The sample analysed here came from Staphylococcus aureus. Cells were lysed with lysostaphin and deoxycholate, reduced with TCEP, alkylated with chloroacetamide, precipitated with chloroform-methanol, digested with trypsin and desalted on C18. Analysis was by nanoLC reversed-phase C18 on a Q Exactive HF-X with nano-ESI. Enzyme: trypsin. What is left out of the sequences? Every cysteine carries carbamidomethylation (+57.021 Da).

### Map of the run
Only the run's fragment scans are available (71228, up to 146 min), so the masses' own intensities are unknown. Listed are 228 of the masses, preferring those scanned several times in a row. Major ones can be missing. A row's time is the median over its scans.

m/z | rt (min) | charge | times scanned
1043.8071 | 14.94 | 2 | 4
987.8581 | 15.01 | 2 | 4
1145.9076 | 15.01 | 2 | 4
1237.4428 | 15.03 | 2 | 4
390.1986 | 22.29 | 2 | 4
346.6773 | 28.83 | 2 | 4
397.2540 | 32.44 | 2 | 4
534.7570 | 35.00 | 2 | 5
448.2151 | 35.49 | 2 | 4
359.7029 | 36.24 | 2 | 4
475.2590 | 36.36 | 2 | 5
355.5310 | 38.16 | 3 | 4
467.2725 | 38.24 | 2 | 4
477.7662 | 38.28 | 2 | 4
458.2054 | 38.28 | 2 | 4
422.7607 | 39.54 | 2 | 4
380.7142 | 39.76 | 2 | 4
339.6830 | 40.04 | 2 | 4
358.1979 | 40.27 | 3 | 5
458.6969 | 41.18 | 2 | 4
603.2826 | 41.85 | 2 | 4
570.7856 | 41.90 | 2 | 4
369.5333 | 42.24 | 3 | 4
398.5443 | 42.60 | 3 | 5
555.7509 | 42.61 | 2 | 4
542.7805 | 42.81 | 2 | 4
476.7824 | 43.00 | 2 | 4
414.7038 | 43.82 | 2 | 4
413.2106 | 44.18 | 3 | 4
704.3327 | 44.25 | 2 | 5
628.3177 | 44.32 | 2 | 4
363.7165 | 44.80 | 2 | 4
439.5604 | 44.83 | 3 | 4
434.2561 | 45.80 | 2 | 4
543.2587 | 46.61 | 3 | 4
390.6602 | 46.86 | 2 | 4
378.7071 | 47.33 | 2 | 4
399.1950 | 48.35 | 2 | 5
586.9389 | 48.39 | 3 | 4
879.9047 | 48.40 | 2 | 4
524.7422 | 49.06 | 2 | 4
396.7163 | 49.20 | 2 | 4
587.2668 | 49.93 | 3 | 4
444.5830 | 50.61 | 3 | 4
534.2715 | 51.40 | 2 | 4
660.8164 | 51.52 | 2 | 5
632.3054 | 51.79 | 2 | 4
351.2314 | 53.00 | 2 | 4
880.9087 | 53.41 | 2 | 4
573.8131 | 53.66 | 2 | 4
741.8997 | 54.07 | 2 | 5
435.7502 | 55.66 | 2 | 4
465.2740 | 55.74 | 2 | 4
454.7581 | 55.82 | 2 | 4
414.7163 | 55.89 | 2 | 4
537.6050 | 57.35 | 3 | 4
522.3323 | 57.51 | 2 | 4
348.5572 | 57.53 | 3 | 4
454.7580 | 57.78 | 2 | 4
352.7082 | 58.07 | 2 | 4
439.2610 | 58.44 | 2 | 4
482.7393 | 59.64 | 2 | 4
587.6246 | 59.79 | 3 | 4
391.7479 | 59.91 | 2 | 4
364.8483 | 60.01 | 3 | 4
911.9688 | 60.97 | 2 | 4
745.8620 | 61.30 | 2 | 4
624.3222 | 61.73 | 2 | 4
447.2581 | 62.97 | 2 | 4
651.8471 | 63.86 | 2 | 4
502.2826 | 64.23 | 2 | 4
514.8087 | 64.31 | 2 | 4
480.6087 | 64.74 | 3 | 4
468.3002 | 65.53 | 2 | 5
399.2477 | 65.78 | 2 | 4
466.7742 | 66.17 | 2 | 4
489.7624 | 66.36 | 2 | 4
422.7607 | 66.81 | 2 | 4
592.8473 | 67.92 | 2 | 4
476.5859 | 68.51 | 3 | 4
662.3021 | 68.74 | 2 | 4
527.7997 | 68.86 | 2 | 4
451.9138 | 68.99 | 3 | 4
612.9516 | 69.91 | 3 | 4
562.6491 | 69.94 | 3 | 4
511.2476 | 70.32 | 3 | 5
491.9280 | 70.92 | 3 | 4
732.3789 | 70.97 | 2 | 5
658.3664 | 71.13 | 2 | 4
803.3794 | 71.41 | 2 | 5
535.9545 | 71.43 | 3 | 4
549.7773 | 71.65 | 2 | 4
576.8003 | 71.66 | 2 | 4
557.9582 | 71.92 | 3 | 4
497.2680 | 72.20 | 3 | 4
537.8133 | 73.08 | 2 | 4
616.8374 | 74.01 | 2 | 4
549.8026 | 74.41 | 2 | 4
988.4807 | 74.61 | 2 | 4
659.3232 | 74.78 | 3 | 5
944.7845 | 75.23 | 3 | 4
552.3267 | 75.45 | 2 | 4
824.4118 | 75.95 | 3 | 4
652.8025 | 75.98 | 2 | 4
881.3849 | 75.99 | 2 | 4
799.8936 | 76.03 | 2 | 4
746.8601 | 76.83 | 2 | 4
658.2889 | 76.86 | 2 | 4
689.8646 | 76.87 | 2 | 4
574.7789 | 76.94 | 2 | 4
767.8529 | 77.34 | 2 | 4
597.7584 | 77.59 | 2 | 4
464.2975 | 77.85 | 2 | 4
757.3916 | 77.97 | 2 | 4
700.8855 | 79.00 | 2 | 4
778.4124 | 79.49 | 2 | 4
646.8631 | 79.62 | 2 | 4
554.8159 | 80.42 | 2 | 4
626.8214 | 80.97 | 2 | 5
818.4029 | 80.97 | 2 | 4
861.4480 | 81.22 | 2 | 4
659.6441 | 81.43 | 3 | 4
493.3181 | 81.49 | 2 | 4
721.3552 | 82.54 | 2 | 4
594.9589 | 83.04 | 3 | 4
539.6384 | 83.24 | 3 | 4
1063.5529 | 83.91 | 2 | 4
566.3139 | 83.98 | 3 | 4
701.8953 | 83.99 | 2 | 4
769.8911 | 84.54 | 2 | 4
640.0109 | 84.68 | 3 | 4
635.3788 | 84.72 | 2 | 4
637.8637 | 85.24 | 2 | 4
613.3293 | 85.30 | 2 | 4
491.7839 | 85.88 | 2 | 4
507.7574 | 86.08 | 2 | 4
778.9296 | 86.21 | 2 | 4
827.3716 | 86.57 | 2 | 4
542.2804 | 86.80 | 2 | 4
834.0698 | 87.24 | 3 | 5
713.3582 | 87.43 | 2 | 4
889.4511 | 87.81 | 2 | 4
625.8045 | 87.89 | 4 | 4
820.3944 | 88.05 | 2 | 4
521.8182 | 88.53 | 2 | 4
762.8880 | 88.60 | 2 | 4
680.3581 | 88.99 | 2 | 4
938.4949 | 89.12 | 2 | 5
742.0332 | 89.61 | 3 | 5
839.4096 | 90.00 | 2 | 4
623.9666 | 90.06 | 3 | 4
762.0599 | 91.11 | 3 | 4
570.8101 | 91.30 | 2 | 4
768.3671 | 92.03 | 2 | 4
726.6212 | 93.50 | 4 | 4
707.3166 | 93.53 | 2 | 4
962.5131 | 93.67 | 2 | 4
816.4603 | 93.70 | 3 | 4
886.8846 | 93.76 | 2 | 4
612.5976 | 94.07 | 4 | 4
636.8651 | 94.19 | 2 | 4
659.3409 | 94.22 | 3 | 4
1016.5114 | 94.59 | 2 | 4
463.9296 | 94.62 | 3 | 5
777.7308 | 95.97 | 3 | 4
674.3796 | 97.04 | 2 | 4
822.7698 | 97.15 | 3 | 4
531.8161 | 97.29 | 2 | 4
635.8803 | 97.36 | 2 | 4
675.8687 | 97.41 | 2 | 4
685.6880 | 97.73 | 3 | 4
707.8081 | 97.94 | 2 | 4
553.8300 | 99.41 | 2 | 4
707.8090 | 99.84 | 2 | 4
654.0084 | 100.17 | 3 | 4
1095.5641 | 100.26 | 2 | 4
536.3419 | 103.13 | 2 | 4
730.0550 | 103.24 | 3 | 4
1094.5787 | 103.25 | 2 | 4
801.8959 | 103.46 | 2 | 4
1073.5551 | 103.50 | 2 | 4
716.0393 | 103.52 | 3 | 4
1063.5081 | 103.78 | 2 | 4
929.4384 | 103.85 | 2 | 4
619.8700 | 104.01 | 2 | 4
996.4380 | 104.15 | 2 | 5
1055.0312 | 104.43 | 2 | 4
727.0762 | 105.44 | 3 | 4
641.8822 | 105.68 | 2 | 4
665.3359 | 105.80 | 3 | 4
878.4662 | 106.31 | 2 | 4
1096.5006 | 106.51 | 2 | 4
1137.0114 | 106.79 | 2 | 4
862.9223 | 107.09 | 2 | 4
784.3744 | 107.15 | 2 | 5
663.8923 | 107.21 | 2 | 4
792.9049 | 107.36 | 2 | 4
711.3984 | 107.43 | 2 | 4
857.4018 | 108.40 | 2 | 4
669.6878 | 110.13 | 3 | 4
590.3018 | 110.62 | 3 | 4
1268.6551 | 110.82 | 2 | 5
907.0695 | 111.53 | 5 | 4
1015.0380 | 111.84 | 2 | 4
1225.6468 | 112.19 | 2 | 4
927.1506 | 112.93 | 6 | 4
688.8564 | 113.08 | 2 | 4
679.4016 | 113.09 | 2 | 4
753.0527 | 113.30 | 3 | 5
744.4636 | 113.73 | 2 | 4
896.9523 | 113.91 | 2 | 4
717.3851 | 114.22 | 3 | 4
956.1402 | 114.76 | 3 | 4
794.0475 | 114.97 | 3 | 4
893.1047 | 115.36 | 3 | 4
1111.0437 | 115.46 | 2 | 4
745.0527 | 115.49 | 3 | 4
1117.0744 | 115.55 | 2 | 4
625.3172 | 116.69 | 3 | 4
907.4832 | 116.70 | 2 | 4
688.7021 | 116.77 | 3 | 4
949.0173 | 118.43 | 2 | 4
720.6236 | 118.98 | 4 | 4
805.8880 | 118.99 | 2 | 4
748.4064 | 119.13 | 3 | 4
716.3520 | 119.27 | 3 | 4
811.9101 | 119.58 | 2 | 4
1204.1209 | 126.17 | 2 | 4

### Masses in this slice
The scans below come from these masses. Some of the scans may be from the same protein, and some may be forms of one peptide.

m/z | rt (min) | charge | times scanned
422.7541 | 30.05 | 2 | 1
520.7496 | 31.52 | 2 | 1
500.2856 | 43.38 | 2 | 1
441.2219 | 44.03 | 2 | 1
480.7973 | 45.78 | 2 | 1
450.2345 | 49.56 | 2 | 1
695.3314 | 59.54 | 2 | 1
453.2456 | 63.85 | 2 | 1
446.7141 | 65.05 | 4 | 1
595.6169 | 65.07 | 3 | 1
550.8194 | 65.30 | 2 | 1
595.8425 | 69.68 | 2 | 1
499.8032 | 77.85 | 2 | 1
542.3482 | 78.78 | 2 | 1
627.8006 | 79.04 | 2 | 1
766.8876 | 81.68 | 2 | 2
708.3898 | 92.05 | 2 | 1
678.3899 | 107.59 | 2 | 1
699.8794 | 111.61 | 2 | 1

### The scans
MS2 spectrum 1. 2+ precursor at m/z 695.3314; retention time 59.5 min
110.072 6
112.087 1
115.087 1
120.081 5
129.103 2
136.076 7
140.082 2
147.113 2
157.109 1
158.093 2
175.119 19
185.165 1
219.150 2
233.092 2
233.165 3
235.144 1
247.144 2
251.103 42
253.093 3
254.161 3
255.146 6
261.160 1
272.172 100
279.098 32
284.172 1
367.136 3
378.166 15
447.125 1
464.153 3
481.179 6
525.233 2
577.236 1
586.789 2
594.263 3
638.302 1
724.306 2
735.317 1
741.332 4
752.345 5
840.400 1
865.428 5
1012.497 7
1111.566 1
Shortlist:
  DYVFINNHDPR (very high, 99%)
Protein: Phosphatase (CNH36_04850, A0AAU8WNA1)
Annotation:
110.072 6 imm. H
112.087 1 imm. R-NH3
115.087 1 ?
120.081 5 imm. F
129.103 2 ?
136.076 7 imm. Y
140.082 2 ?
147.113 2 ?
157.109 1 y(1)-H2O
158.093 2 y(1)-NH3
175.119 19 y(1)
185.165 1 ?
219.150 2 internal VF-CO
233.092 2 ?
233.165 3 internal FI-CO
235.144 1 ?
247.144 2 internal VF
251.103 42 a(2)
253.093 3 internal HD
254.161 3 y(2)-H2O
255.146 6 y(2)-NH3
261.160 1 internal FI
272.172 100 y(2)
279.098 32 b(2)
284.172 1 ?
367.136 3 internal NHD
378.166 15 b(3)
447.125 1 ?
464.153 3 ?
481.179 6 internal NNHD
525.233 2 b(4)
577.236 1 ?
586.789 2 ?
594.263 3 ?
638.302 1 y(5)
724.306 2 ?
735.317 1 y(6)-NH3
741.332 4 ?
752.345 5 y(6)
840.400 1 ?
865.428 5 y(7)
1012.497 7 y(8)
1111.566 1 y(9)

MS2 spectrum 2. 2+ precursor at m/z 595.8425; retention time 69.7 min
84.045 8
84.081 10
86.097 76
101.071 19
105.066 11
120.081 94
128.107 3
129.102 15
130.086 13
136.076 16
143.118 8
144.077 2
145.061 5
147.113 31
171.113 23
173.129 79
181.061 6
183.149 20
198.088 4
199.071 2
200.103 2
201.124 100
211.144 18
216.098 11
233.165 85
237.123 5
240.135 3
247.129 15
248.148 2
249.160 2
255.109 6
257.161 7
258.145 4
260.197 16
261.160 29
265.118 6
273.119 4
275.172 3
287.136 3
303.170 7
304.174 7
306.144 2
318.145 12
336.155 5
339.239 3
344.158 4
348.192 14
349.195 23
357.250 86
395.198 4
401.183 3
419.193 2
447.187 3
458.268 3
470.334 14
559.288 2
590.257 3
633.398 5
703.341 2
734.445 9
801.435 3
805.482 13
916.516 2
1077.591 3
Shortlist:
  LGSQATYLPLK (very high, 99%)
Protein: Protein translocase subunit SecY (secY, Q99S39)
Annotation:
84.045 8 imm. Q-NH3
84.081 10 imm. K-NH3
86.097 76 imm. L/I
101.071 19 imm. Q
105.066 11 ?
120.081 94 ?
128.107 3 ?
129.102 15 y(1)-H2O
130.086 13 y(1)-NH3
136.076 16 imm. Y
143.118 8 a(2)
144.077 2 ?
145.061 5 ?
147.113 31 y(1)
171.113 23 b(2)
173.129 79 ?
181.061 6 ?
183.149 20 ?
198.088 4 ?
199.071 2 ?
200.103 2 ?
201.124 100 ?
211.144 18 ?
216.098 11 ?
233.165 85 ?
237.123 5 ?
240.135 3 b(3)-H2O
247.129 15 ?
248.148 2 ?
249.160 2 ?
255.109 6 internal GSQ-H2O
257.161 7 ?
258.145 4 b(3)
260.197 16 y(2)
261.160 29 ?
265.118 6 ?
273.119 4 internal GSQ
275.172 3 ?
287.136 3 internal SQA
303.170 7 ?
304.174 7 ?
306.144 2 ?
318.145 12 internal ATY-H2O
336.155 5 internal ATY
339.239 3 y(3)-H2O
344.158 4 internal GSQA
348.192 14 ?
349.195 23 ?
357.250 86 y(3)
395.198 4 ?
401.183 3 ?
419.193 2 ?
447.187 3 ?
458.268 3 y(8)-H2O++
470.334 14 y(4)
559.288 2 ?
590.257 3 ?
633.398 5 y(5)
703.341 2 b(7)-H2O
734.445 9 y(6)
801.435 3 ?
805.482 13 y(7)
916.516 2 y(8)-NH3
1077.591 3 y(10)

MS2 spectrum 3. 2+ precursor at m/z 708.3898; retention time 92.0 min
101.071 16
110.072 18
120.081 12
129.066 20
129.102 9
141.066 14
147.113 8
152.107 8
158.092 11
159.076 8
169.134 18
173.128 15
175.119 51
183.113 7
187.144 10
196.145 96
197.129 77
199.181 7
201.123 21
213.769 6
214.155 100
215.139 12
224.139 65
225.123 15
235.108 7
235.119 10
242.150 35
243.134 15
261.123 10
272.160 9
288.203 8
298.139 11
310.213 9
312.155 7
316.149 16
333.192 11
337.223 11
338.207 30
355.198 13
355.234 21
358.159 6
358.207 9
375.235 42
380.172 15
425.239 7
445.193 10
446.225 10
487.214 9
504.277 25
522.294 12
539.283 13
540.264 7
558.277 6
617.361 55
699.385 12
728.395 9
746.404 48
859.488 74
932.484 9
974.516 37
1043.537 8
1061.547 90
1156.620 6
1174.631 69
Shortlist:
  QLLSDLELESLR (very high, 99%)
Protein: Manganese ABC transporter, ATP-binding protein SitB (sitB, A0A8G2I1M5)
Annotation:
101.071 16 a(1)
110.072 18 ?
120.081 12 ?
129.066 20 ?
129.102 9 ?
141.066 14 ?
147.113 8 ?
152.107 8 ?
158.092 11 y(1)-NH3
159.076 8 ?
169.134 18 ?
173.128 15 internal LS-CO
175.119 51 y(1)
183.113 7 internal LS-H2O
187.144 10 ?
196.145 96 ?
197.129 77 ?
199.181 7 ?
201.123 21 internal LS
213.769 6 ?
214.155 100 a(2)
215.139 12 internal LE-CO
224.139 65 b(2)-H2O
225.123 15 b(2)-NH3
235.108 7 ?
235.119 10 ?
242.150 35 b(2)
243.134 15 internal LE
261.123 10 ?
272.160 9 ?
288.203 8 y(2)
298.139 11 internal LSD-H2O
310.213 9 ?
312.155 7 ?
316.149 16 internal LSD
333.192 11 ?
337.223 11 b(3)-H2O
338.207 30 b(3)-NH3
355.198 13 ?
355.234 21 b(3)
358.159 6 internal DLE
358.207 9 y(3)-NH3
375.235 42 y(3)
380.172 15 ?
425.239 7 b(4)-NH3
445.193 10 internal SDLE
446.225 10 ?
487.214 9 ?
504.277 25 y(4)
522.294 12 ?
539.283 13 b(5)-H2O
540.264 7 b(5)-NH3
558.277 6 ?
617.361 55 y(5)
699.385 12 precursor-H2O++
728.395 9 y(6)-H2O
746.404 48 y(6)
859.488 74 y(7)
932.484 9 ?
974.516 37 y(8)
1043.537 8 y(9)-H2O
1061.547 90 y(9)
1156.620 6 y(10)-H2O
1174.631 69 y(10)

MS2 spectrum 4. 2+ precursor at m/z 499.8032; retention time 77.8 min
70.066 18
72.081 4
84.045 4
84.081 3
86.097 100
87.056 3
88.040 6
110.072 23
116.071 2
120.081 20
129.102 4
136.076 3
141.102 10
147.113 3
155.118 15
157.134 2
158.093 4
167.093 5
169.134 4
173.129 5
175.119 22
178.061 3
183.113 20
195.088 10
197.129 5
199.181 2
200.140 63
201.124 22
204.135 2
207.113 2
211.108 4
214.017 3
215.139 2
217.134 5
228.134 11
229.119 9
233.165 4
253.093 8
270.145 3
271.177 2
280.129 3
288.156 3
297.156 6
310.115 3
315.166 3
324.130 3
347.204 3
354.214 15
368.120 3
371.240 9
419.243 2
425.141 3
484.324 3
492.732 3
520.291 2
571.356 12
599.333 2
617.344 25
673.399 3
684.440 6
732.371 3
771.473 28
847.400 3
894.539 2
Shortlist:
  NISLSIPVR (very high, 99%)
Protein: Manganese ABC transporter, ATP-binding protein SitB (sitB, A0A8G2I1M5)
Annotation:
70.066 18 imm. P
72.081 4 imm. V
84.045 4 ?
84.081 3 ?
86.097 100 imm. L/I
87.056 3 a(1)
88.040 6 ?
110.072 23 ?
116.071 2 ?
120.081 20 ?
129.102 4 ?
136.076 3 ?
141.102 10 ?
147.113 3 ?
155.118 15 ?
157.134 2 ?
158.093 4 y(1)-NH3
167.093 5 ?
169.134 4 internal PV-CO
173.129 5 internal IS-CO
175.119 22 y(1)
178.061 3 ?
183.113 20 internal IS-H2O
195.088 10 ?
197.129 5 internal PV
199.181 2 ?
200.140 63 a(2)
201.124 22 internal IS
204.135 2 ?
207.113 2 ?
211.108 4 b(2)-NH3
214.017 3 ?
215.139 2 ?
217.134 5 ?
228.134 11 b(2)
229.119 9 ?
233.165 4 ?
253.093 8 ?
270.145 3 internal SLS-H2O
271.177 2 ?
280.129 3 ?
288.156 3 internal SLS
297.156 6 b(3)-H2O
310.115 3 ?
315.166 3 b(3)
324.130 3 ?
347.204 3 ?
354.214 15 y(3)-NH3
368.120 3 ?
371.240 9 y(3)
419.243 2 ?
425.141 3 ?
484.324 3 y(4)
492.732 3 ?
520.291 2 ?
571.356 12 y(5)
599.333 2 ?
617.344 25 ?
673.399 3 ?
684.440 6 y(6)
732.371 3 ?
771.473 28 y(7)
847.400 3 ?
894.539 2 ?
Likely also present: LDILGHDDPTMIR, 3+, precursor 499.26. Ions: b(2) 229.119, y(3) 419.243, y(4) 520.291, y(5) 617.344, y(6) 732.371, y(7) 847.400

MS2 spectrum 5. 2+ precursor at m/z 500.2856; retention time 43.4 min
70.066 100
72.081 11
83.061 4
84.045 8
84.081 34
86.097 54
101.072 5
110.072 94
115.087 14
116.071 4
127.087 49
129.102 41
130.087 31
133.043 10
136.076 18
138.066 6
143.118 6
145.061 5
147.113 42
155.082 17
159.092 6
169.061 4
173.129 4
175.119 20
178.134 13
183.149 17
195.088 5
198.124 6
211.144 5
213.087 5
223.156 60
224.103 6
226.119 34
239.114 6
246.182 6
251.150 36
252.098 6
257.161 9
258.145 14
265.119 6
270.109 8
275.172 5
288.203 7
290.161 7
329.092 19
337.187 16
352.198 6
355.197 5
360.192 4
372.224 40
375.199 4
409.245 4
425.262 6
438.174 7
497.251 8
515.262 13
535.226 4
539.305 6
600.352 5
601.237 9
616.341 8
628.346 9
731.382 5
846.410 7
Shortlist:
  HITYIPQK (very high, 99%)
Protein: Manganese ABC transporter, ATP-binding protein SitB (sitB, A0A8G2I1M5)
Annotation:
70.066 100 imm. P
72.081 11 ?
83.061 4 ?
84.045 8 imm. Q-NH3
84.081 34 imm. K-NH3
86.097 54 imm. L/I
101.072 5 imm. Q
110.072 94 imm. H
115.087 14 ?
116.071 4 ?
127.087 49 ?
129.102 41 y(1)-H2O
130.087 31 y(1)-NH3
133.043 10 ?
136.076 18 imm. Y
138.066 6 ?
143.118 6 ?
145.061 5 ?
147.113 42 y(1)
155.082 17 ?
159.092 6 ?
169.061 4 ?
173.129 4 ?
175.119 20 ?
178.134 13 ?
183.149 17 internal IP-CO
195.088 5 ?
198.124 6 internal PQ-CO
211.144 5 internal IP
213.087 5 ?
223.156 60 a(2)
224.103 6 ?
226.119 34 internal PQ
239.114 6 ?
246.182 6 ?
251.150 36 b(2)
252.098 6 ?
257.161 9 y(2)-H2O
258.145 14 y(2)-NH3
265.119 6 internal TY
270.109 8 ?
275.172 5 y(2)
288.203 7 ?
290.161 7 ?
329.092 19 ?
337.187 16 ?
352.198 6 b(3)
355.197 5 y(3)-NH3
360.192 4 ?
372.224 40 y(3)
375.199 4 ?
409.245 4 ?
425.262 6 ?
438.174 7 ?
497.251 8 b(4)-H2O
515.262 13 b(4)
535.226 4 ?
539.305 6 ?
600.352 5 a(5)
601.237 9 ?
616.341 8 ?
628.346 9 b(5)
731.382 5 ?
846.410 7 ?

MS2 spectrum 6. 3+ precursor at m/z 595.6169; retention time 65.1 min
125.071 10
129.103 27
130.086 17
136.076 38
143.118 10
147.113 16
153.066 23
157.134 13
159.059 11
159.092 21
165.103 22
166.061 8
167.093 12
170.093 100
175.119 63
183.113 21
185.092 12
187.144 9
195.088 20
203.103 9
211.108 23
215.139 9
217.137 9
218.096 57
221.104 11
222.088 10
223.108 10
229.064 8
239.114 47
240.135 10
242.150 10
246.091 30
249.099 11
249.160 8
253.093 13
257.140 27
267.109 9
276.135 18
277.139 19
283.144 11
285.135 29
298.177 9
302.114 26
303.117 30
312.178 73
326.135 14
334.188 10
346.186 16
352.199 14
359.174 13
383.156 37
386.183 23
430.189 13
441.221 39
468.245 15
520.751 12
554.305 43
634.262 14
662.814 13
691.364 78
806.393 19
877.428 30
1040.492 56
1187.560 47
Shortlist:
  NMLTHFYADHIEHR at M+1 (very high, 99%)
Protein: Phosphatase (CNH36_04850, A0AAU8WNA1)
Annotation:
125.071 10 ?
129.103 27 ?
130.086 17 ?
136.076 38 imm. Y
143.118 10 ?
147.113 16 ?
153.066 23 ?
157.134 13 ?
159.059 11 ?
159.092 21 ?
165.103 22 ?
166.061 8 ?
167.093 12 ?
170.093 100 ?
175.119 63 y(1)
183.113 21 ?
185.092 12 ?
187.144 9 internal LT-CO
195.088 20 ?
203.103 9 ?
211.108 23 ?
215.139 9 internal LT
217.137 9 ?
218.096 57 a(2)
221.104 11 internal TH-H2O
222.088 10 ?
223.108 10 ?
229.064 8 b(2)-NH3
239.114 47 internal TH
240.135 10 ?
242.150 10 ?
246.091 30 b(2)
249.099 11 internal EH-H2O
249.160 8 ?
253.093 13 internal DH
257.140 27 internal HF-CO
267.109 9 internal EH
276.135 18 ?
277.139 19 ?
283.144 11 ?
285.135 29 internal HF
298.177 9 ?
302.114 26 ?
303.117 30 ?
312.178 73 y(2)
326.135 14 ?
334.188 10 internal LTH-H2O
346.186 16 y(5)++
352.199 14 internal LTH
359.174 13 b(3)
383.156 37 ?
386.183 23 internal THF
430.189 13 ?
441.221 39 y(3)
468.245 15 ?
520.751 12 y(8)++
554.305 43 y(4)
634.262 14 ?
662.814 13 y(10)++
691.364 78 y(5)
806.393 19 y(6)
877.428 30 y(7)
1040.492 56 y(8)
1187.560 47 y(9)

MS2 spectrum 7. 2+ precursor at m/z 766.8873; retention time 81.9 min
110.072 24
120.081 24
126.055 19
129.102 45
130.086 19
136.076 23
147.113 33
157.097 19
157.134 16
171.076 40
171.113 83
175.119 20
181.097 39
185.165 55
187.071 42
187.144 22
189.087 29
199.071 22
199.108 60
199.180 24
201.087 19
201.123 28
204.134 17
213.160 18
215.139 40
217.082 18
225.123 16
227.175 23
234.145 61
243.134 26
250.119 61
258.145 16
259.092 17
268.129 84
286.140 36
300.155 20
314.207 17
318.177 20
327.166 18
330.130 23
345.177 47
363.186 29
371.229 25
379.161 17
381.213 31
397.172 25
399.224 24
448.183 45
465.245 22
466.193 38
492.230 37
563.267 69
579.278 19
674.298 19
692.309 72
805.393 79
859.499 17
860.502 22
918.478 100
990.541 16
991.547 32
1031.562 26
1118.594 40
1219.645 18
Shortlist:
  ESPTSILIEAEESK (very high, 99%)
Protein: Phosphatase (CNH36_04850, A0AAU8WNA1)
Annotation:
110.072 24 ?
120.081 24 ?
126.055 19 ?
129.102 45 y(1)-H2O
130.086 19 y(1)-NH3
136.076 23 ?
147.113 33 y(1)
157.097 19 ?
157.134 16 ?
171.076 40 ?
171.113 83 ?
175.119 20 ?
181.097 39 ?
185.165 55 ?
187.071 42 ?
187.144 22 ?
189.087 29 a(2)
199.071 22 b(2)-H2O
199.108 60 ?
199.180 24 ?
201.087 19 ?
201.123 28 ?
204.134 17 ?
213.160 18 ?
215.139 40 ?
217.082 18 b(2)
225.123 16 ?
227.175 23 ?
234.145 61 y(2)
243.134 26 ?
250.119 61 ?
258.145 16 ?
259.092 17 ?
268.129 84 ?
286.140 36 a(3)
300.155 20 ?
314.207 17 internal SIL
318.177 20 ?
327.166 18 ?
330.130 23 internal EAE
345.177 47 y(3)-H2O
363.186 29 y(3)
371.229 25 ?
379.161 17 ?
381.213 31 ?
397.172 25 b(4)-H2O
399.224 24 internal PTSI
448.183 45 ?
465.245 22 ?
466.193 38 ?
492.230 37 y(4)
563.267 69 y(5)
579.278 19 ?
674.298 19 y(6)-H2O
692.309 72 y(6)
805.393 79 y(7)
859.499 17 ?
860.502 22 ?
918.478 100 y(8)
990.541 16 ?
991.547 32 ?
1031.562 26 y(9)
1118.594 40 y(10)
1219.645 18 y(11)

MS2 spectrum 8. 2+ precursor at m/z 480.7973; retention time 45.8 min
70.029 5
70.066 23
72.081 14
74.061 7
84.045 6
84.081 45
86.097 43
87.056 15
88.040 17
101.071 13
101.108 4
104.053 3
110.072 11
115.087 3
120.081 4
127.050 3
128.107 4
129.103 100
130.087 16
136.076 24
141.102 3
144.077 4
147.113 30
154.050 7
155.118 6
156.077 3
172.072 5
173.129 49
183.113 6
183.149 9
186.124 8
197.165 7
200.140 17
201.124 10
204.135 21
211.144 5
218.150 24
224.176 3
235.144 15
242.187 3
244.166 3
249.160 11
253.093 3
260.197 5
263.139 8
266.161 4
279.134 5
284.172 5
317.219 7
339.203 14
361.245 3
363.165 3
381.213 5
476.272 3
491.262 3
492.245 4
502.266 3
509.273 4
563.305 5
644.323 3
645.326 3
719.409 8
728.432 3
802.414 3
Shortlist:
  KIPIQYAK (very high, 98%)
Protein: Protein translocase subunit SecY (secY, Q99S39)
Annotation:
70.029 5 ?
70.066 23 imm. P
72.081 14 ?
74.061 7 ?
84.045 6 imm. Q-NH3
84.081 45 imm. K-NH3
86.097 43 imm. L/I
87.056 15 ?
88.040 17 ?
101.071 13 imm. Q
101.108 4 a(1)
104.053 3 ?
110.072 11 ?
115.087 3 ?
120.081 4 ?
127.050 3 ?
128.107 4 ?
129.103 100 y(1)-H2O
130.087 16 y(1)-NH3
136.076 24 imm. Y
141.102 3 ?
144.077 4 ?
147.113 30 y(1)
154.050 7 ?
155.118 6 ?
156.077 3 ?
172.072 5 ?
173.129 49 ?
183.113 6 ?
183.149 9 ?
186.124 8 ?
197.165 7 ?
200.140 17 y(2)-H2O
201.124 10 y(2)-NH3
204.135 21 ?
211.144 5 ?
218.150 24 y(2)
224.176 3 b(2)-H2O
235.144 15 ?
242.187 3 b(2)
244.166 3 ?
249.160 11 ?
253.093 3 ?
260.197 5 ?
263.139 8 ?
266.161 4 ?
279.134 5 ?
284.172 5 ?
317.219 7 ?
339.203 14 internal PIQ
361.245 3 ?
363.165 3 internal QYA
381.213 5 y(3)
476.272 3 ?
491.262 3 y(4)-H2O
492.245 4 y(4)-NH3
502.266 3 internal PIQY
509.273 4 y(4)
563.305 5 ?
644.323 3 ?
645.326 3 ?
719.409 8 y(6)
728.432 3 ?
802.414 3 ?

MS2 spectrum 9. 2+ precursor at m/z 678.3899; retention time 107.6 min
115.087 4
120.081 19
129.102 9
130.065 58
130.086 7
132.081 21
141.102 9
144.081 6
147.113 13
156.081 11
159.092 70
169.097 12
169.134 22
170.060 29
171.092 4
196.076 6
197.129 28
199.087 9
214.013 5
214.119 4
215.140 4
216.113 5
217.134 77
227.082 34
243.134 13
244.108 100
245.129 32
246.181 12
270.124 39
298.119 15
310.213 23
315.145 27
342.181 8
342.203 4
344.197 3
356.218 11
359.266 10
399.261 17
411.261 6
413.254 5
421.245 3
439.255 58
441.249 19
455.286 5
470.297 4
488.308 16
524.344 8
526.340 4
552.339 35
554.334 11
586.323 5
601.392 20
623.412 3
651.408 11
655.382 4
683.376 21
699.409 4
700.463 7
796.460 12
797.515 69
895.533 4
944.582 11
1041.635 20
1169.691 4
Shortlist:
  WGAPFPVIEIVK (very high, 99%)
Protein: Phosphatase (CNH36_04850, A0AAU8WNA1)
Annotation:
115.087 4 ?
120.081 19 imm. F
129.102 9 y(1)-H2O
130.065 58 ?
130.086 7 y(1)-NH3
132.081 21 ?
141.102 9 ?
144.081 6 ?
147.113 13 y(1)
156.081 11 ?
159.092 70 imm. W
169.097 12 ?
169.134 22 ?
170.060 29 ?
171.092 4 ?
196.076 6 ?
197.129 28 ?
199.087 9 ?
214.013 5 ?
214.119 4 ?
215.140 4 ?
216.113 5 a(2)
217.134 77 ?
227.082 34 ?
243.134 13 ?
244.108 100 b(2)
245.129 32 ?
246.181 12 y(2)
270.124 39 ?
298.119 15 ?
310.213 23 internal PVI
315.145 27 b(3)
342.181 8 internal PFP
342.203 4 internal VIE
344.197 3 internal FPV
356.218 11 internal IEI
359.266 10 y(3)
399.261 17 y(7)++
411.261 6 ?
413.254 5 ?
421.245 3 ?
439.255 58 internal PVIE
441.249 19 internal PFPV
455.286 5 internal VIEI
470.297 4 y(4)-H2O
488.308 16 y(4)
524.344 8 ?
526.340 4 ?
552.339 35 internal PVIEI
554.334 11 internal PFPVI
586.323 5 ?
601.392 20 y(5)
623.412 3 ?
651.408 11 internal PVIEIV
655.382 4 ?
683.376 21 internal PFPVIE
699.409 4 ?
700.463 7 y(6)
796.460 12 ?
797.515 69 y(7)
895.533 4 ?
944.582 11 y(8)
1041.635 20 y(9)
1169.691 4 y(11)

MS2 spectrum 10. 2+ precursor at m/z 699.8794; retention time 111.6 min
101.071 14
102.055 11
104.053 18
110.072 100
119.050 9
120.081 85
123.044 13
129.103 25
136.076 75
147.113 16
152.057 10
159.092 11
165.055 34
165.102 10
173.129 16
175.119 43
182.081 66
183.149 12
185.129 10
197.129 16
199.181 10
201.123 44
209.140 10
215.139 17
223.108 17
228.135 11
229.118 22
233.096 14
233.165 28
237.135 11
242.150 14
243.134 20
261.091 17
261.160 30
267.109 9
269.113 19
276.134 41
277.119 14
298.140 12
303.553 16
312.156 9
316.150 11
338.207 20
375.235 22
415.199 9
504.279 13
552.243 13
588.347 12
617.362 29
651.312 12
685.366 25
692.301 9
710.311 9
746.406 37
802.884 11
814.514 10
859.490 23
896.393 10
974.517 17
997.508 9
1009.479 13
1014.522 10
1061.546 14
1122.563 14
Compared with scan 3, this peptide measures about 17.02 Da lighter. Recurring here: scan 3's y(1), y(3), y(4), y(5), y(6), y(7), y(8) and y(9). Moved by the same mass: that scan's b(3) to 338.207.
Shortlist:
  (pyro)-QLLSDLELESLR (very high, 99%)
Protein: Manganese ABC transporter, ATP-binding protein SitB (sitB, A0A8G2I1M5)
Annotation:
101.071 14 imm. Q
102.055 11 imm. E
104.053 18 ?
110.072 100 ?
119.050 9 ?
120.081 85 ?
123.044 13 ?
129.103 25 ?
136.076 75 ?
147.113 16 ?
152.057 10 ?
159.092 11 ?
165.055 34 ?
165.102 10 ?
173.129 16 ?
175.119 43 y(1)
182.081 66 ?
183.149 12 ?
185.129 10 ?
197.129 16 a(2)
199.181 10 ?
201.123 44 ?
209.140 10 ?
215.139 17 ?
223.108 17 ?
228.135 11 ?
229.118 22 ?
233.096 14 ?
233.165 28 ?
237.135 11 ?
242.150 14 ?
243.134 20 ?
261.091 17 ?
261.160 30 ?
267.109 9 ?
269.113 19 ?
276.134 41 ?
277.119 14 ?
298.140 12 ?
303.553 16 ?
312.156 9 ?
316.150 11 ?
338.207 20 b(3)
375.235 22 y(3)
415.199 9 ?
504.279 13 y(4)
552.243 13 ?
588.347 12 ?
617.362 29 y(5)
651.312 12 ?
685.366 25 ?
692.301 9 ?
710.311 9 ?
746.406 37 y(6)
802.884 11 ?
814.514 10 ?
859.490 23 y(7)
896.393 10 ?
974.517 17 y(8)
997.508 9 ?
1009.479 13 ?
1014.522 10 ?
1061.546 14 y(9)
1122.563 14 ?

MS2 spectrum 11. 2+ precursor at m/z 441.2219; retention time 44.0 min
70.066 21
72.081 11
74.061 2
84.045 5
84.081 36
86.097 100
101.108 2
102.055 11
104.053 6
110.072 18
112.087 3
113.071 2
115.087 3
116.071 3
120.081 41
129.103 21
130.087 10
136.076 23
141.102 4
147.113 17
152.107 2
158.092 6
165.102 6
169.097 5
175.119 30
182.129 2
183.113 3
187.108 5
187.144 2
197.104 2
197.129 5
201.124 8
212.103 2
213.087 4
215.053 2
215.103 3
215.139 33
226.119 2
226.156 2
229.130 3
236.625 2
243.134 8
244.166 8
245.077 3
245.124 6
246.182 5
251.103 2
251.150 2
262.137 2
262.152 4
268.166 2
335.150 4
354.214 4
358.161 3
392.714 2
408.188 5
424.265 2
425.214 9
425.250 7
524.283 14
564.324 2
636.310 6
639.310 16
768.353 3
Shortlist:
  LEDVYSR (very high, 99%)
Protein: Na(+)/H(+) antiporter subunit G1 (mnhG1, P60698)
Annotation:
70.066 21 ?
72.081 11 imm. V
74.061 2 ?
84.045 5 imm. E-H2O
84.081 36 ?
86.097 100 imm. L/I
101.108 2 ?
102.055 11 imm. E
104.053 6 ?
110.072 18 ?
112.087 3 imm. R-NH3
113.071 2 ?
115.087 3 ?
116.071 3 ?
120.081 41 ?
129.103 21 ?
130.087 10 ?
136.076 23 imm. Y
141.102 4 ?
147.113 17 ?
152.107 2 ?
158.092 6 y(1)-NH3
165.102 6 ?
169.097 5 ?
175.119 30 y(1)
182.129 2 ?
183.113 3 ?
187.108 5 internal DV-CO
187.144 2 ?
197.104 2 ?
197.129 5 ?
201.124 8 ?
212.103 2 ?
213.087 4 ?
215.053 2 ?
215.103 3 internal DV
215.139 33 a(2)
226.119 2 ?
226.156 2 ?
229.130 3 ?
236.625 2 ?
243.134 8 b(2)
244.166 8 ?
245.077 3 internal ED
245.124 6 y(2)-NH3
246.182 5 ?
251.103 2 internal YS
251.150 2 ?
262.137 2 ?
262.152 4 y(2)
268.166 2 ?
335.150 4 ?
354.214 4 ?
358.161 3 b(3)
392.714 2 ?
408.188 5 y(3)-NH3
424.265 2 ?
425.214 9 y(3)
425.250 7 ?
524.283 14 y(4)
564.324 2 ?
636.310 6 ?
639.310 16 y(5)
768.353 3 y(6)

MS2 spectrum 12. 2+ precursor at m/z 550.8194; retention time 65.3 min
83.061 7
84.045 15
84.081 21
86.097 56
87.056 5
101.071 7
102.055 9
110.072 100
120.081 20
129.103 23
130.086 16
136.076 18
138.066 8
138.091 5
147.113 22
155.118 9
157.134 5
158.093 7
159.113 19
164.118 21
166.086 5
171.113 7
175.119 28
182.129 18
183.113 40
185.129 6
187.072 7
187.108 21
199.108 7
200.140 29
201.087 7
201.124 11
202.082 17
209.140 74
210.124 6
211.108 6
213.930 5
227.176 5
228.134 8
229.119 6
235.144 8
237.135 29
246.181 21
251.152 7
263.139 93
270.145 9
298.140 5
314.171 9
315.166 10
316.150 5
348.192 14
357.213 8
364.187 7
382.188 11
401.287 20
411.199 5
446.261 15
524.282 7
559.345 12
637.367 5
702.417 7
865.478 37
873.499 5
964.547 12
Shortlist:
  QVSNIIAEVK (very high, 99%)
Protein: Phosphatase (CNH36_04850, A0AAU8WNA1)
Annotation:
83.061 7 ?
84.045 15 imm. E-H2O
84.081 21 imm. K-NH3
86.097 56 imm. L/I
87.056 5 imm. N
101.071 7 a(1)
102.055 9 imm. E
110.072 100 ?
120.081 20 ?
129.103 23 y(1)-H2O
130.086 16 y(1)-NH3
136.076 18 ?
138.066 8 ?
138.091 5 ?
147.113 22 y(1)
155.118 9 ?
157.134 5 ?
158.093 7 ?
159.113 19 ?
164.118 21 ?
166.086 5 ?
171.113 7 ?
175.119 28 ?
182.129 18 ?
183.113 40 ?
185.129 6 ?
187.072 7 ?
187.108 21 ?
199.108 7 ?
200.140 29 a(2)
201.087 7 ?
201.124 11 ?
202.082 17 ?
209.140 74 ?
210.124 6 b(2)-H2O
211.108 6 b(2)-NH3
213.930 5 ?
227.176 5 ?
228.134 8 b(2)
229.119 6 ?
235.144 8 ?
237.135 29 ?
246.181 21 y(2)
251.152 7 ?
263.139 93 ?
270.145 9 ?
298.140 5 b(3)-NH3
314.171 9 internal IAE
315.166 10 b(3)
316.150 5 ?
348.192 14 ?
357.213 8 y(3)-H2O
364.187 7 ?
382.188 11 ?
401.287 20 ?
411.199 5 b(4)-H2O
446.261 15 y(4)
524.282 7 b(5)-H2O
559.345 12 y(5)
637.367 5 b(6)-H2O
702.417 7 ?
865.478 37 ?
873.499 5 y(8)
964.547 12 ?

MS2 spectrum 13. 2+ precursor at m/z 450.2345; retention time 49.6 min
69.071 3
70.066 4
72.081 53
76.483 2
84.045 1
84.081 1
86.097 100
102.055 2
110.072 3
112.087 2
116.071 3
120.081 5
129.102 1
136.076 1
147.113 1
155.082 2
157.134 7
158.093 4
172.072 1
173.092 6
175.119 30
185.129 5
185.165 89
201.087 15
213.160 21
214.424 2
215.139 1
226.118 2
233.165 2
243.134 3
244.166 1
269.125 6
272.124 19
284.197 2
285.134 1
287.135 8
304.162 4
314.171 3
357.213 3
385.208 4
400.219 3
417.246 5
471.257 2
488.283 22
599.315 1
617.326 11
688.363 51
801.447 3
Shortlist: unknown

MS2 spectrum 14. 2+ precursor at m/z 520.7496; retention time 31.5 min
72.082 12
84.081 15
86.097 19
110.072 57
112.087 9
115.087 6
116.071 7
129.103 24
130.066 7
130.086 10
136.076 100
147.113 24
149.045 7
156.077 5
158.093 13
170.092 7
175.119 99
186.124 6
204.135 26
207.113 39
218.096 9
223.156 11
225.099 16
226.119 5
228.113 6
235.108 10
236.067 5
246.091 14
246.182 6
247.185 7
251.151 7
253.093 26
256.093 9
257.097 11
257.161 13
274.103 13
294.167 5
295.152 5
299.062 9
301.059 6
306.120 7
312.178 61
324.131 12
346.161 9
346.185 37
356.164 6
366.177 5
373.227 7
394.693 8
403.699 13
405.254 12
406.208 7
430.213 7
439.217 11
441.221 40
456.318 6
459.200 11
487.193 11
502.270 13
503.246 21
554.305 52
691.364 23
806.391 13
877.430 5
Shortlist:
  YADHIEHR (very high, 99%)
Protein: Phosphatase (CNH36_04850, A0AAU8WNA1)
Annotation:
72.082 12 ?
84.081 15 ?
86.097 19 imm. L/I
110.072 57 imm. H
112.087 9 imm. R-NH3
115.087 6 ?
116.071 7 ?
129.103 24 ?
130.066 7 ?
130.086 10 ?
136.076 100 imm. Y
147.113 24 ?
149.045 7 ?
156.077 5 ?
158.093 13 y(1)-NH3
170.092 7 ?
175.119 99 y(1)
186.124 6 ?
204.135 26 ?
207.113 39 a(2)
218.096 9 ?
223.156 11 internal HI-CO
225.099 16 internal DH-CO
226.119 5 ?
228.113 6 ?
235.108 10 b(2)
236.067 5 ?
246.091 14 ?
246.182 6 ?
247.185 7 ?
251.151 7 internal HI
253.093 26 internal DH
256.093 9 ?
257.097 11 ?
257.161 13 ?
274.103 13 ?
294.167 5 y(2)-H2O
295.152 5 y(2)-NH3
299.062 9 ?
301.059 6 ?
306.120 7 ?
312.178 61 y(2)
324.131 12 internal ADH
346.161 9 ?
346.185 37 y(5)++
356.164 6 ?
366.177 5 internal DHI
373.227 7 ?
394.693 8 y(6)-H2O++
403.699 13 y(6)++
405.254 12 ?
406.208 7 ?
430.213 7 y(7)-H2O++
439.217 11 y(7)++
441.221 40 y(3)
456.318 6 ?
459.200 11 a(4)
487.193 11 b(4)
502.270 13 ?
503.246 21 ?
554.305 52 y(4)
691.364 23 y(5)
806.391 13 y(6)
877.430 5 y(7)

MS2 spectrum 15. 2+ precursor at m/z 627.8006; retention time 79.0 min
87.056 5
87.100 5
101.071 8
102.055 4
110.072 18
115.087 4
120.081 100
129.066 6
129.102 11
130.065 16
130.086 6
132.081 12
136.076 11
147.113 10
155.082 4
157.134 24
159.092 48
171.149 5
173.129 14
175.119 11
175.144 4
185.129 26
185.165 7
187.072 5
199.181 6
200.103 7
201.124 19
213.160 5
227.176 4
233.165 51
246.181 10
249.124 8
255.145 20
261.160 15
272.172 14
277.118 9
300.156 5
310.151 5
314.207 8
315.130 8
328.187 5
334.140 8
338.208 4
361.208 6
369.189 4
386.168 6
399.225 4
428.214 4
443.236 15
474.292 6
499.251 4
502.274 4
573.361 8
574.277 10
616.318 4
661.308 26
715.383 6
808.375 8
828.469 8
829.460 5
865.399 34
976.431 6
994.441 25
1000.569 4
Shortlist:
  LFEGFSMGNPR (very high, 99%)
Protein: Phosphatase (CNH36_04850, A0AAU8WNA1)
Annotation:
87.056 5 imm. N
87.100 5 ?
101.071 8 ?
102.055 4 imm. E
110.072 18 ?
115.087 4 ?
120.081 100 imm. F
129.066 6 ?
129.102 11 ?
130.065 16 ?
130.086 6 ?
132.081 12 ?
136.076 11 ?
147.113 10 ?
155.082 4 ?
157.134 24 ?
159.092 48 ?
171.149 5 ?
173.129 14 ?
175.119 11 y(1)
175.144 4 ?
185.129 26 ?
185.165 7 ?
187.072 5 internal EG
199.181 6 ?
200.103 7 ?
201.124 19 ?
213.160 5 ?
227.176 4 ?
233.165 51 a(2)
246.181 10 ?
249.124 8 internal FE-CO
255.145 20 y(2)-NH3
261.160 15 b(2)
272.172 14 y(2)
277.118 9 internal FE
300.156 5 ?
310.151 5 ?
314.207 8 ?
315.130 8 ?
328.187 5 ?
334.140 8 internal FEG
338.208 4 ?
361.208 6 ?
369.189 4 y(3)-NH3
386.168 6 ?
399.225 4 ?
428.214 4 ?
443.236 15 y(4)
474.292 6 ?
499.251 4 ?
502.274 4 ?
573.361 8 ?
574.277 10 y(5)
616.318 4 ?
661.308 26 y(6)
715.383 6 ?
808.375 8 y(7)
828.469 8 ?
829.460 5 ?
865.399 34 y(8)
976.431 6 y(9)-H2O
994.441 25 y(9)
1000.569 4 ?
Likely also present: IAAGADAIVLDVK, 2+, precursor 628.36. Ions: y(1) 147.113, b(2) 185.129, y(2) 246.181, y(3) 361.208, y(4) 474.292, b(6) 499.251, y(5) 573.361, y(10) 1000.569

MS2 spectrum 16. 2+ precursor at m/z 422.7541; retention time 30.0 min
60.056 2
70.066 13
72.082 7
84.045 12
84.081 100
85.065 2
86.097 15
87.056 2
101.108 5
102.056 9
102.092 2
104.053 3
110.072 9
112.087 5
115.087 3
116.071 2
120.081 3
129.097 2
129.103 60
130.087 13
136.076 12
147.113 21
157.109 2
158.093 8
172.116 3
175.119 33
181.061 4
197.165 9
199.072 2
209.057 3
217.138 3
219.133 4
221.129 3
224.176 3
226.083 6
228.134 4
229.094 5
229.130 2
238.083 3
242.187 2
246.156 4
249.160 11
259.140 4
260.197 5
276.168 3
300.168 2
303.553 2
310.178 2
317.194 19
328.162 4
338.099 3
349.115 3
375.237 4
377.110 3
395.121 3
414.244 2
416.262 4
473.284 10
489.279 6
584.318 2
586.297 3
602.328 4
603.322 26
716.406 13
Shortlist:
  KLNNVTR (very high, 99%)
Protein: Protein translocase subunit SecY (secY, Q99S39)
Annotation:
60.056 2 ?
70.066 13 ?
72.082 7 imm. V
84.045 12 ?
84.081 100 imm. K-NH3
85.065 2 ?
86.097 15 imm. L/I
87.056 2 imm. N
101.108 5 a(1)
102.056 9 ?
102.092 2 ?
104.053 3 ?
110.072 9 ?
112.087 5 imm. R-NH3
115.087 3 ?
116.071 2 ?
120.081 3 ?
129.097 2 ?
129.103 60 ?
130.087 13 ?
136.076 12 ?
147.113 21 ?
157.109 2 y(1)-H2O
158.093 8 y(1)-NH3
172.116 3 ?
175.119 33 y(1)
181.061 4 ?
197.165 9 ?
199.072 2 ?
209.057 3 ?
217.138 3 ?
219.133 4 ?
221.129 3 ?
224.176 3 b(2)-H2O
226.083 6 ?
228.134 4 ?
229.094 5 ?
229.130 2 ?
238.083 3 ?
242.187 2 b(2)
246.156 4 ?
249.160 11 ?
259.140 4 y(2)-NH3
260.197 5 ?
276.168 3 y(2)
300.168 2 ?
303.553 2 ?
310.178 2 ?
317.194 19 ?
328.162 4 internal NNV
338.099 3 ?
349.115 3 ?
375.237 4 y(3)
377.110 3 ?
395.121 3 ?
414.244 2 precursor-NH3++
416.262 4 ?
473.284 10 ?
489.279 6 y(4)
584.318 2 ?
586.297 3 y(5)-NH3
602.328 4 ?
603.322 26 y(5)
716.406 13 y(6)

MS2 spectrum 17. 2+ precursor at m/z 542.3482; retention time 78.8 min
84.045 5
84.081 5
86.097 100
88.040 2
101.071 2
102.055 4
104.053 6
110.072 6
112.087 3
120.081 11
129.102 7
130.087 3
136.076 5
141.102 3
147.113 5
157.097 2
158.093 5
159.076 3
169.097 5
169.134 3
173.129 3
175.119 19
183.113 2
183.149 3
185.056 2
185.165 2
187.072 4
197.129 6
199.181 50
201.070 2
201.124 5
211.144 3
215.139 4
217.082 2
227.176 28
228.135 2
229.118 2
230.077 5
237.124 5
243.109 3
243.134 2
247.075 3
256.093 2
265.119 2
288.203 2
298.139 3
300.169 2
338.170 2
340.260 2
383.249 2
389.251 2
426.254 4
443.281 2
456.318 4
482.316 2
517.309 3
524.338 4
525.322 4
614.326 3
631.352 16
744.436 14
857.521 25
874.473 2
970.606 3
Shortlist:
  IILLNQTLR (very high, 99%)
Protein: Manganese ABC transporter, ATP-binding protein SitB (sitB, A0A8G2I1M5)
Annotation:
84.045 5 imm. Q-NH3
84.081 5 ?
86.097 100 imm. L/I
88.040 2 ?
101.071 2 imm. Q
102.055 4 ?
104.053 6 ?
110.072 6 ?
112.087 3 imm. R-NH3
120.081 11 ?
129.102 7 ?
130.087 3 ?
136.076 5 ?
141.102 3 ?
147.113 5 ?
157.097 2 ?
158.093 5 y(1)-NH3
159.076 3 ?
169.097 5 ?
169.134 3 ?
173.129 3 ?
175.119 19 y(1)
183.113 2 ?
183.149 3 ?
185.056 2 ?
185.165 2 ?
187.072 4 ?
197.129 6 internal TL-H2O
199.181 50 a(2)
201.070 2 ?
201.124 5 ?
211.144 3 ?
215.139 4 internal TL
217.082 2 ?
227.176 28 b(2)
228.135 2 internal LN
229.118 2 ?
230.077 5 ?
237.124 5 ?
243.109 3 internal NQ
243.134 2 ?
247.075 3 ?
256.093 2 ?
265.119 2 ?
288.203 2 y(2)
298.139 3 ?
300.169 2 ?
338.170 2 ?
340.260 2 b(3)
383.249 2 ?
389.251 2 y(3)
426.254 4 ?
443.281 2 ?
456.318 4 ?
482.316 2 ?
517.309 3 y(4)
524.338 4 ?
525.322 4 ?
614.326 3 y(5)-NH3
631.352 16 y(5)
744.436 14 y(6)
857.521 25 y(7)
874.473 2 ?
970.606 3 y(8)

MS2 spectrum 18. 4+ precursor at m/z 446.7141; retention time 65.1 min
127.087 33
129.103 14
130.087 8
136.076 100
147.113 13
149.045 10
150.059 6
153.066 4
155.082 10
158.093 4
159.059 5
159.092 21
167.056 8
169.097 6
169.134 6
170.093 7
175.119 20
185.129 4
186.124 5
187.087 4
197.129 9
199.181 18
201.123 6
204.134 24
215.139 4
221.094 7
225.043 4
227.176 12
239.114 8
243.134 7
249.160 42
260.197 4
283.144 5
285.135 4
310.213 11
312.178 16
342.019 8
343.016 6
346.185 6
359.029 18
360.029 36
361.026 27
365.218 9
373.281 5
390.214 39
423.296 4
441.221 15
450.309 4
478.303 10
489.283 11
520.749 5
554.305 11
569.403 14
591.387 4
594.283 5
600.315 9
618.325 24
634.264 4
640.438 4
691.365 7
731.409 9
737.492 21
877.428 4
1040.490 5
Compared with scan 14, the neutral mass is about 743.34 Da heavier. Shared peaks include that scan's y(1), y(2), y(3), y(4), y(5), y(5)++ and y(7).
Shortlist:
  NMLTHFYADHIEHR (very high, 99%)
Protein: Phosphatase (CNH36_04850, A0AAU8WNA1)
Annotation:
127.087 33 ?
129.103 14 ?
130.087 8 ?
136.076 100 imm. Y
147.113 13 ?
149.045 10 ?
150.059 6 ?
153.066 4 ?
155.082 10 ?
158.093 4 y(1)-NH3
159.059 5 ?
159.092 21 ?
167.056 8 ?
169.097 6 ?
169.134 6 ?
170.093 7 ?
175.119 20 y(1)
185.129 4 ?
186.124 5 ?
187.087 4 ?
197.129 9 ?
199.181 18 ?
201.123 6 ?
204.134 24 ?
215.139 4 ?
221.094 7 ?
225.043 4 ?
227.176 12 ?
239.114 8 ?
243.134 7 ?
249.160 42 ?
260.197 4 ?
283.144 5 ?
285.135 4 ?
310.213 11 ?
312.178 16 y(2)
342.019 8 ?
343.016 6 ?
346.185 6 y(5)++
359.029 18 ?
360.029 36 ?
361.026 27 ?
365.218 9 ?
373.281 5 ?
390.214 39 ?
423.296 4 ?
441.221 15 y(3)
450.309 4 ?
478.303 10 ?
489.283 11 ?
520.749 5 y(8)++
554.305 11 y(4)
569.403 14 ?
591.387 4 ?
594.283 5 y(9)++
600.315 9 ?
618.325 24 ?
634.264 4 ?
640.438 4 ?
691.365 7 y(5)
731.409 9 ?
737.492 21 ?
877.428 4 y(7)
1040.490 5 y(8)

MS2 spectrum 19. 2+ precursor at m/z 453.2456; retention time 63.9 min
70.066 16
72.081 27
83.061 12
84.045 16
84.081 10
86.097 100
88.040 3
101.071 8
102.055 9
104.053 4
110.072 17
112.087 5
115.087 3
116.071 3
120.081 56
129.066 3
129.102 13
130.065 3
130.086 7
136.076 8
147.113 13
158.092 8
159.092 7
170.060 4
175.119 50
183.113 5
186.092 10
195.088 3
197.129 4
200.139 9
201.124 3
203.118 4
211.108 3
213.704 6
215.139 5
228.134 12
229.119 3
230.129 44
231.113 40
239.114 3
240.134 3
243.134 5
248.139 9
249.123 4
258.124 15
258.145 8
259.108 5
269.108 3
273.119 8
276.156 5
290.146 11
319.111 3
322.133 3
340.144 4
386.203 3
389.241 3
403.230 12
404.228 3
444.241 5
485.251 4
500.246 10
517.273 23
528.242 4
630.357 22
Shortlist:
  QFLNIDR (very high, 99%)
Protein: Phosphatase (CNH36_04850, A0AAU8WNA1)
Annotation:
70.066 16 ?
72.081 27 ?
83.061 12 ?
84.045 16 imm. Q-NH3
84.081 10 ?
86.097 100 imm. L/I
88.040 3 imm. D
101.071 8 a(1)
102.055 9 ?
104.053 4 ?
110.072 17 ?
112.087 5 imm. R-NH3
115.087 3 ?
116.071 3 ?
120.081 56 imm. F
129.066 3 ?
129.102 13 ?
130.065 3 ?
130.086 7 ?
136.076 8 ?
147.113 13 ?
158.092 8 y(1)-NH3
159.092 7 ?
170.060 4 ?
175.119 50 y(1)
183.113 5 ?
186.092 10 ?
195.088 3 ?
197.129 4 ?
200.139 9 internal LN-CO
201.124 3 internal ID-CO
203.118 4 ?
211.108 3 ?
213.704 6 ?
215.139 5 ?
228.134 12 internal LN
229.119 3 internal ID
230.129 44 ?
231.113 40 ?
239.114 3 ?
240.134 3 ?
243.134 5 ?
248.139 9 a(2)
249.123 4 ?
258.124 15 b(2)-H2O
258.145 8 ?
259.108 5 b(2)-NH3
269.108 3 ?
273.119 8 y(2)-NH3
276.156 5 ?
290.146 11 y(2)
319.111 3 ?
322.133 3 ?
340.144 4 ?
386.203 3 y(3)-NH3
389.241 3 ?
403.230 12 y(3)
404.228 3 ?
444.241 5 precursor-H2O++
485.251 4 b(4)-H2O
500.246 10 y(4)-NH3
517.273 23 y(4)
528.242 4 ?
630.357 22 y(5)

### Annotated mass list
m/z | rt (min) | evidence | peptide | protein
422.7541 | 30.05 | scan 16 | KLNNVTR | secY
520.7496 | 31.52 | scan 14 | YADHIEHR | Phosphatase (A0AAU8WNA1)
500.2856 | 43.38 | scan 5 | HITYIPQK | sitB
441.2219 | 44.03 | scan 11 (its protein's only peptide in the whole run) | LEDVYSR | mnhG1 (rests on one peptide)
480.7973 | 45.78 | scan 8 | KIPIQYAK | secY
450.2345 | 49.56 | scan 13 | unknown | -
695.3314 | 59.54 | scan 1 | DYVFINNHDPR | Phosphatase (A0AAU8WNA1)
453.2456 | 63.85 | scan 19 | QFLNIDR | Phosphatase (A0AAU8WNA1)
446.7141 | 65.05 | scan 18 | NMLTHFYADHIEHR | Phosphatase (A0AAU8WNA1)
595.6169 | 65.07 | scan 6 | NMLTHFYADHIEHR at M+1 | Phosphatase (A0AAU8WNA1)
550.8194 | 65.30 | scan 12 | QVSNIIAEVK | Phosphatase (A0AAU8WNA1)
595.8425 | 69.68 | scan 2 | LGSQATYLPLK | secY
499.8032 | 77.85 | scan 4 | NISLSIPVR | sitB
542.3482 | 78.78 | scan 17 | IILLNQTLR | sitB
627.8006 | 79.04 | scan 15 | LFEGFSMGNPR | Phosphatase (A0AAU8WNA1)
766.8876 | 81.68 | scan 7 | ESPTSILIEAEESK | Phosphatase (A0AAU8WNA1)
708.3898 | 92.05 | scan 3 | QLLSDLELESLR | sitB
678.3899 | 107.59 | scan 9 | WGAPFPVIEIVK | Phosphatase (A0AAU8WNA1)
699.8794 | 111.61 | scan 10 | (pyro)-QLLSDLELESLR | sitB

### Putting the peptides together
- Scans 1, 6, 7, 9, 12, 14, 15, 18 and 19: 8 peptides of Phosphatase (CNH36_04850, A0AAU8WNA1). These scans cover residues 102-133, 145-158, 164-177, 179-190 and 204-210 of its 274 residues.
- Scans 2, 8 and 16: 3 peptides of Protein translocase subunit SecY (secY, Q99S39). These scans cover residues 109-115, 240-247 and 254-264 of its 430 residues.
- Scans 3, 4, 5, 10 and 17: 4 peptides of Manganese ABC transporter, ATP-binding protein SitB (sitB, A0A8G2I1M5). These scans cover residues 19-27, 71-78, 117-128 and 204-212 of its 247 residues.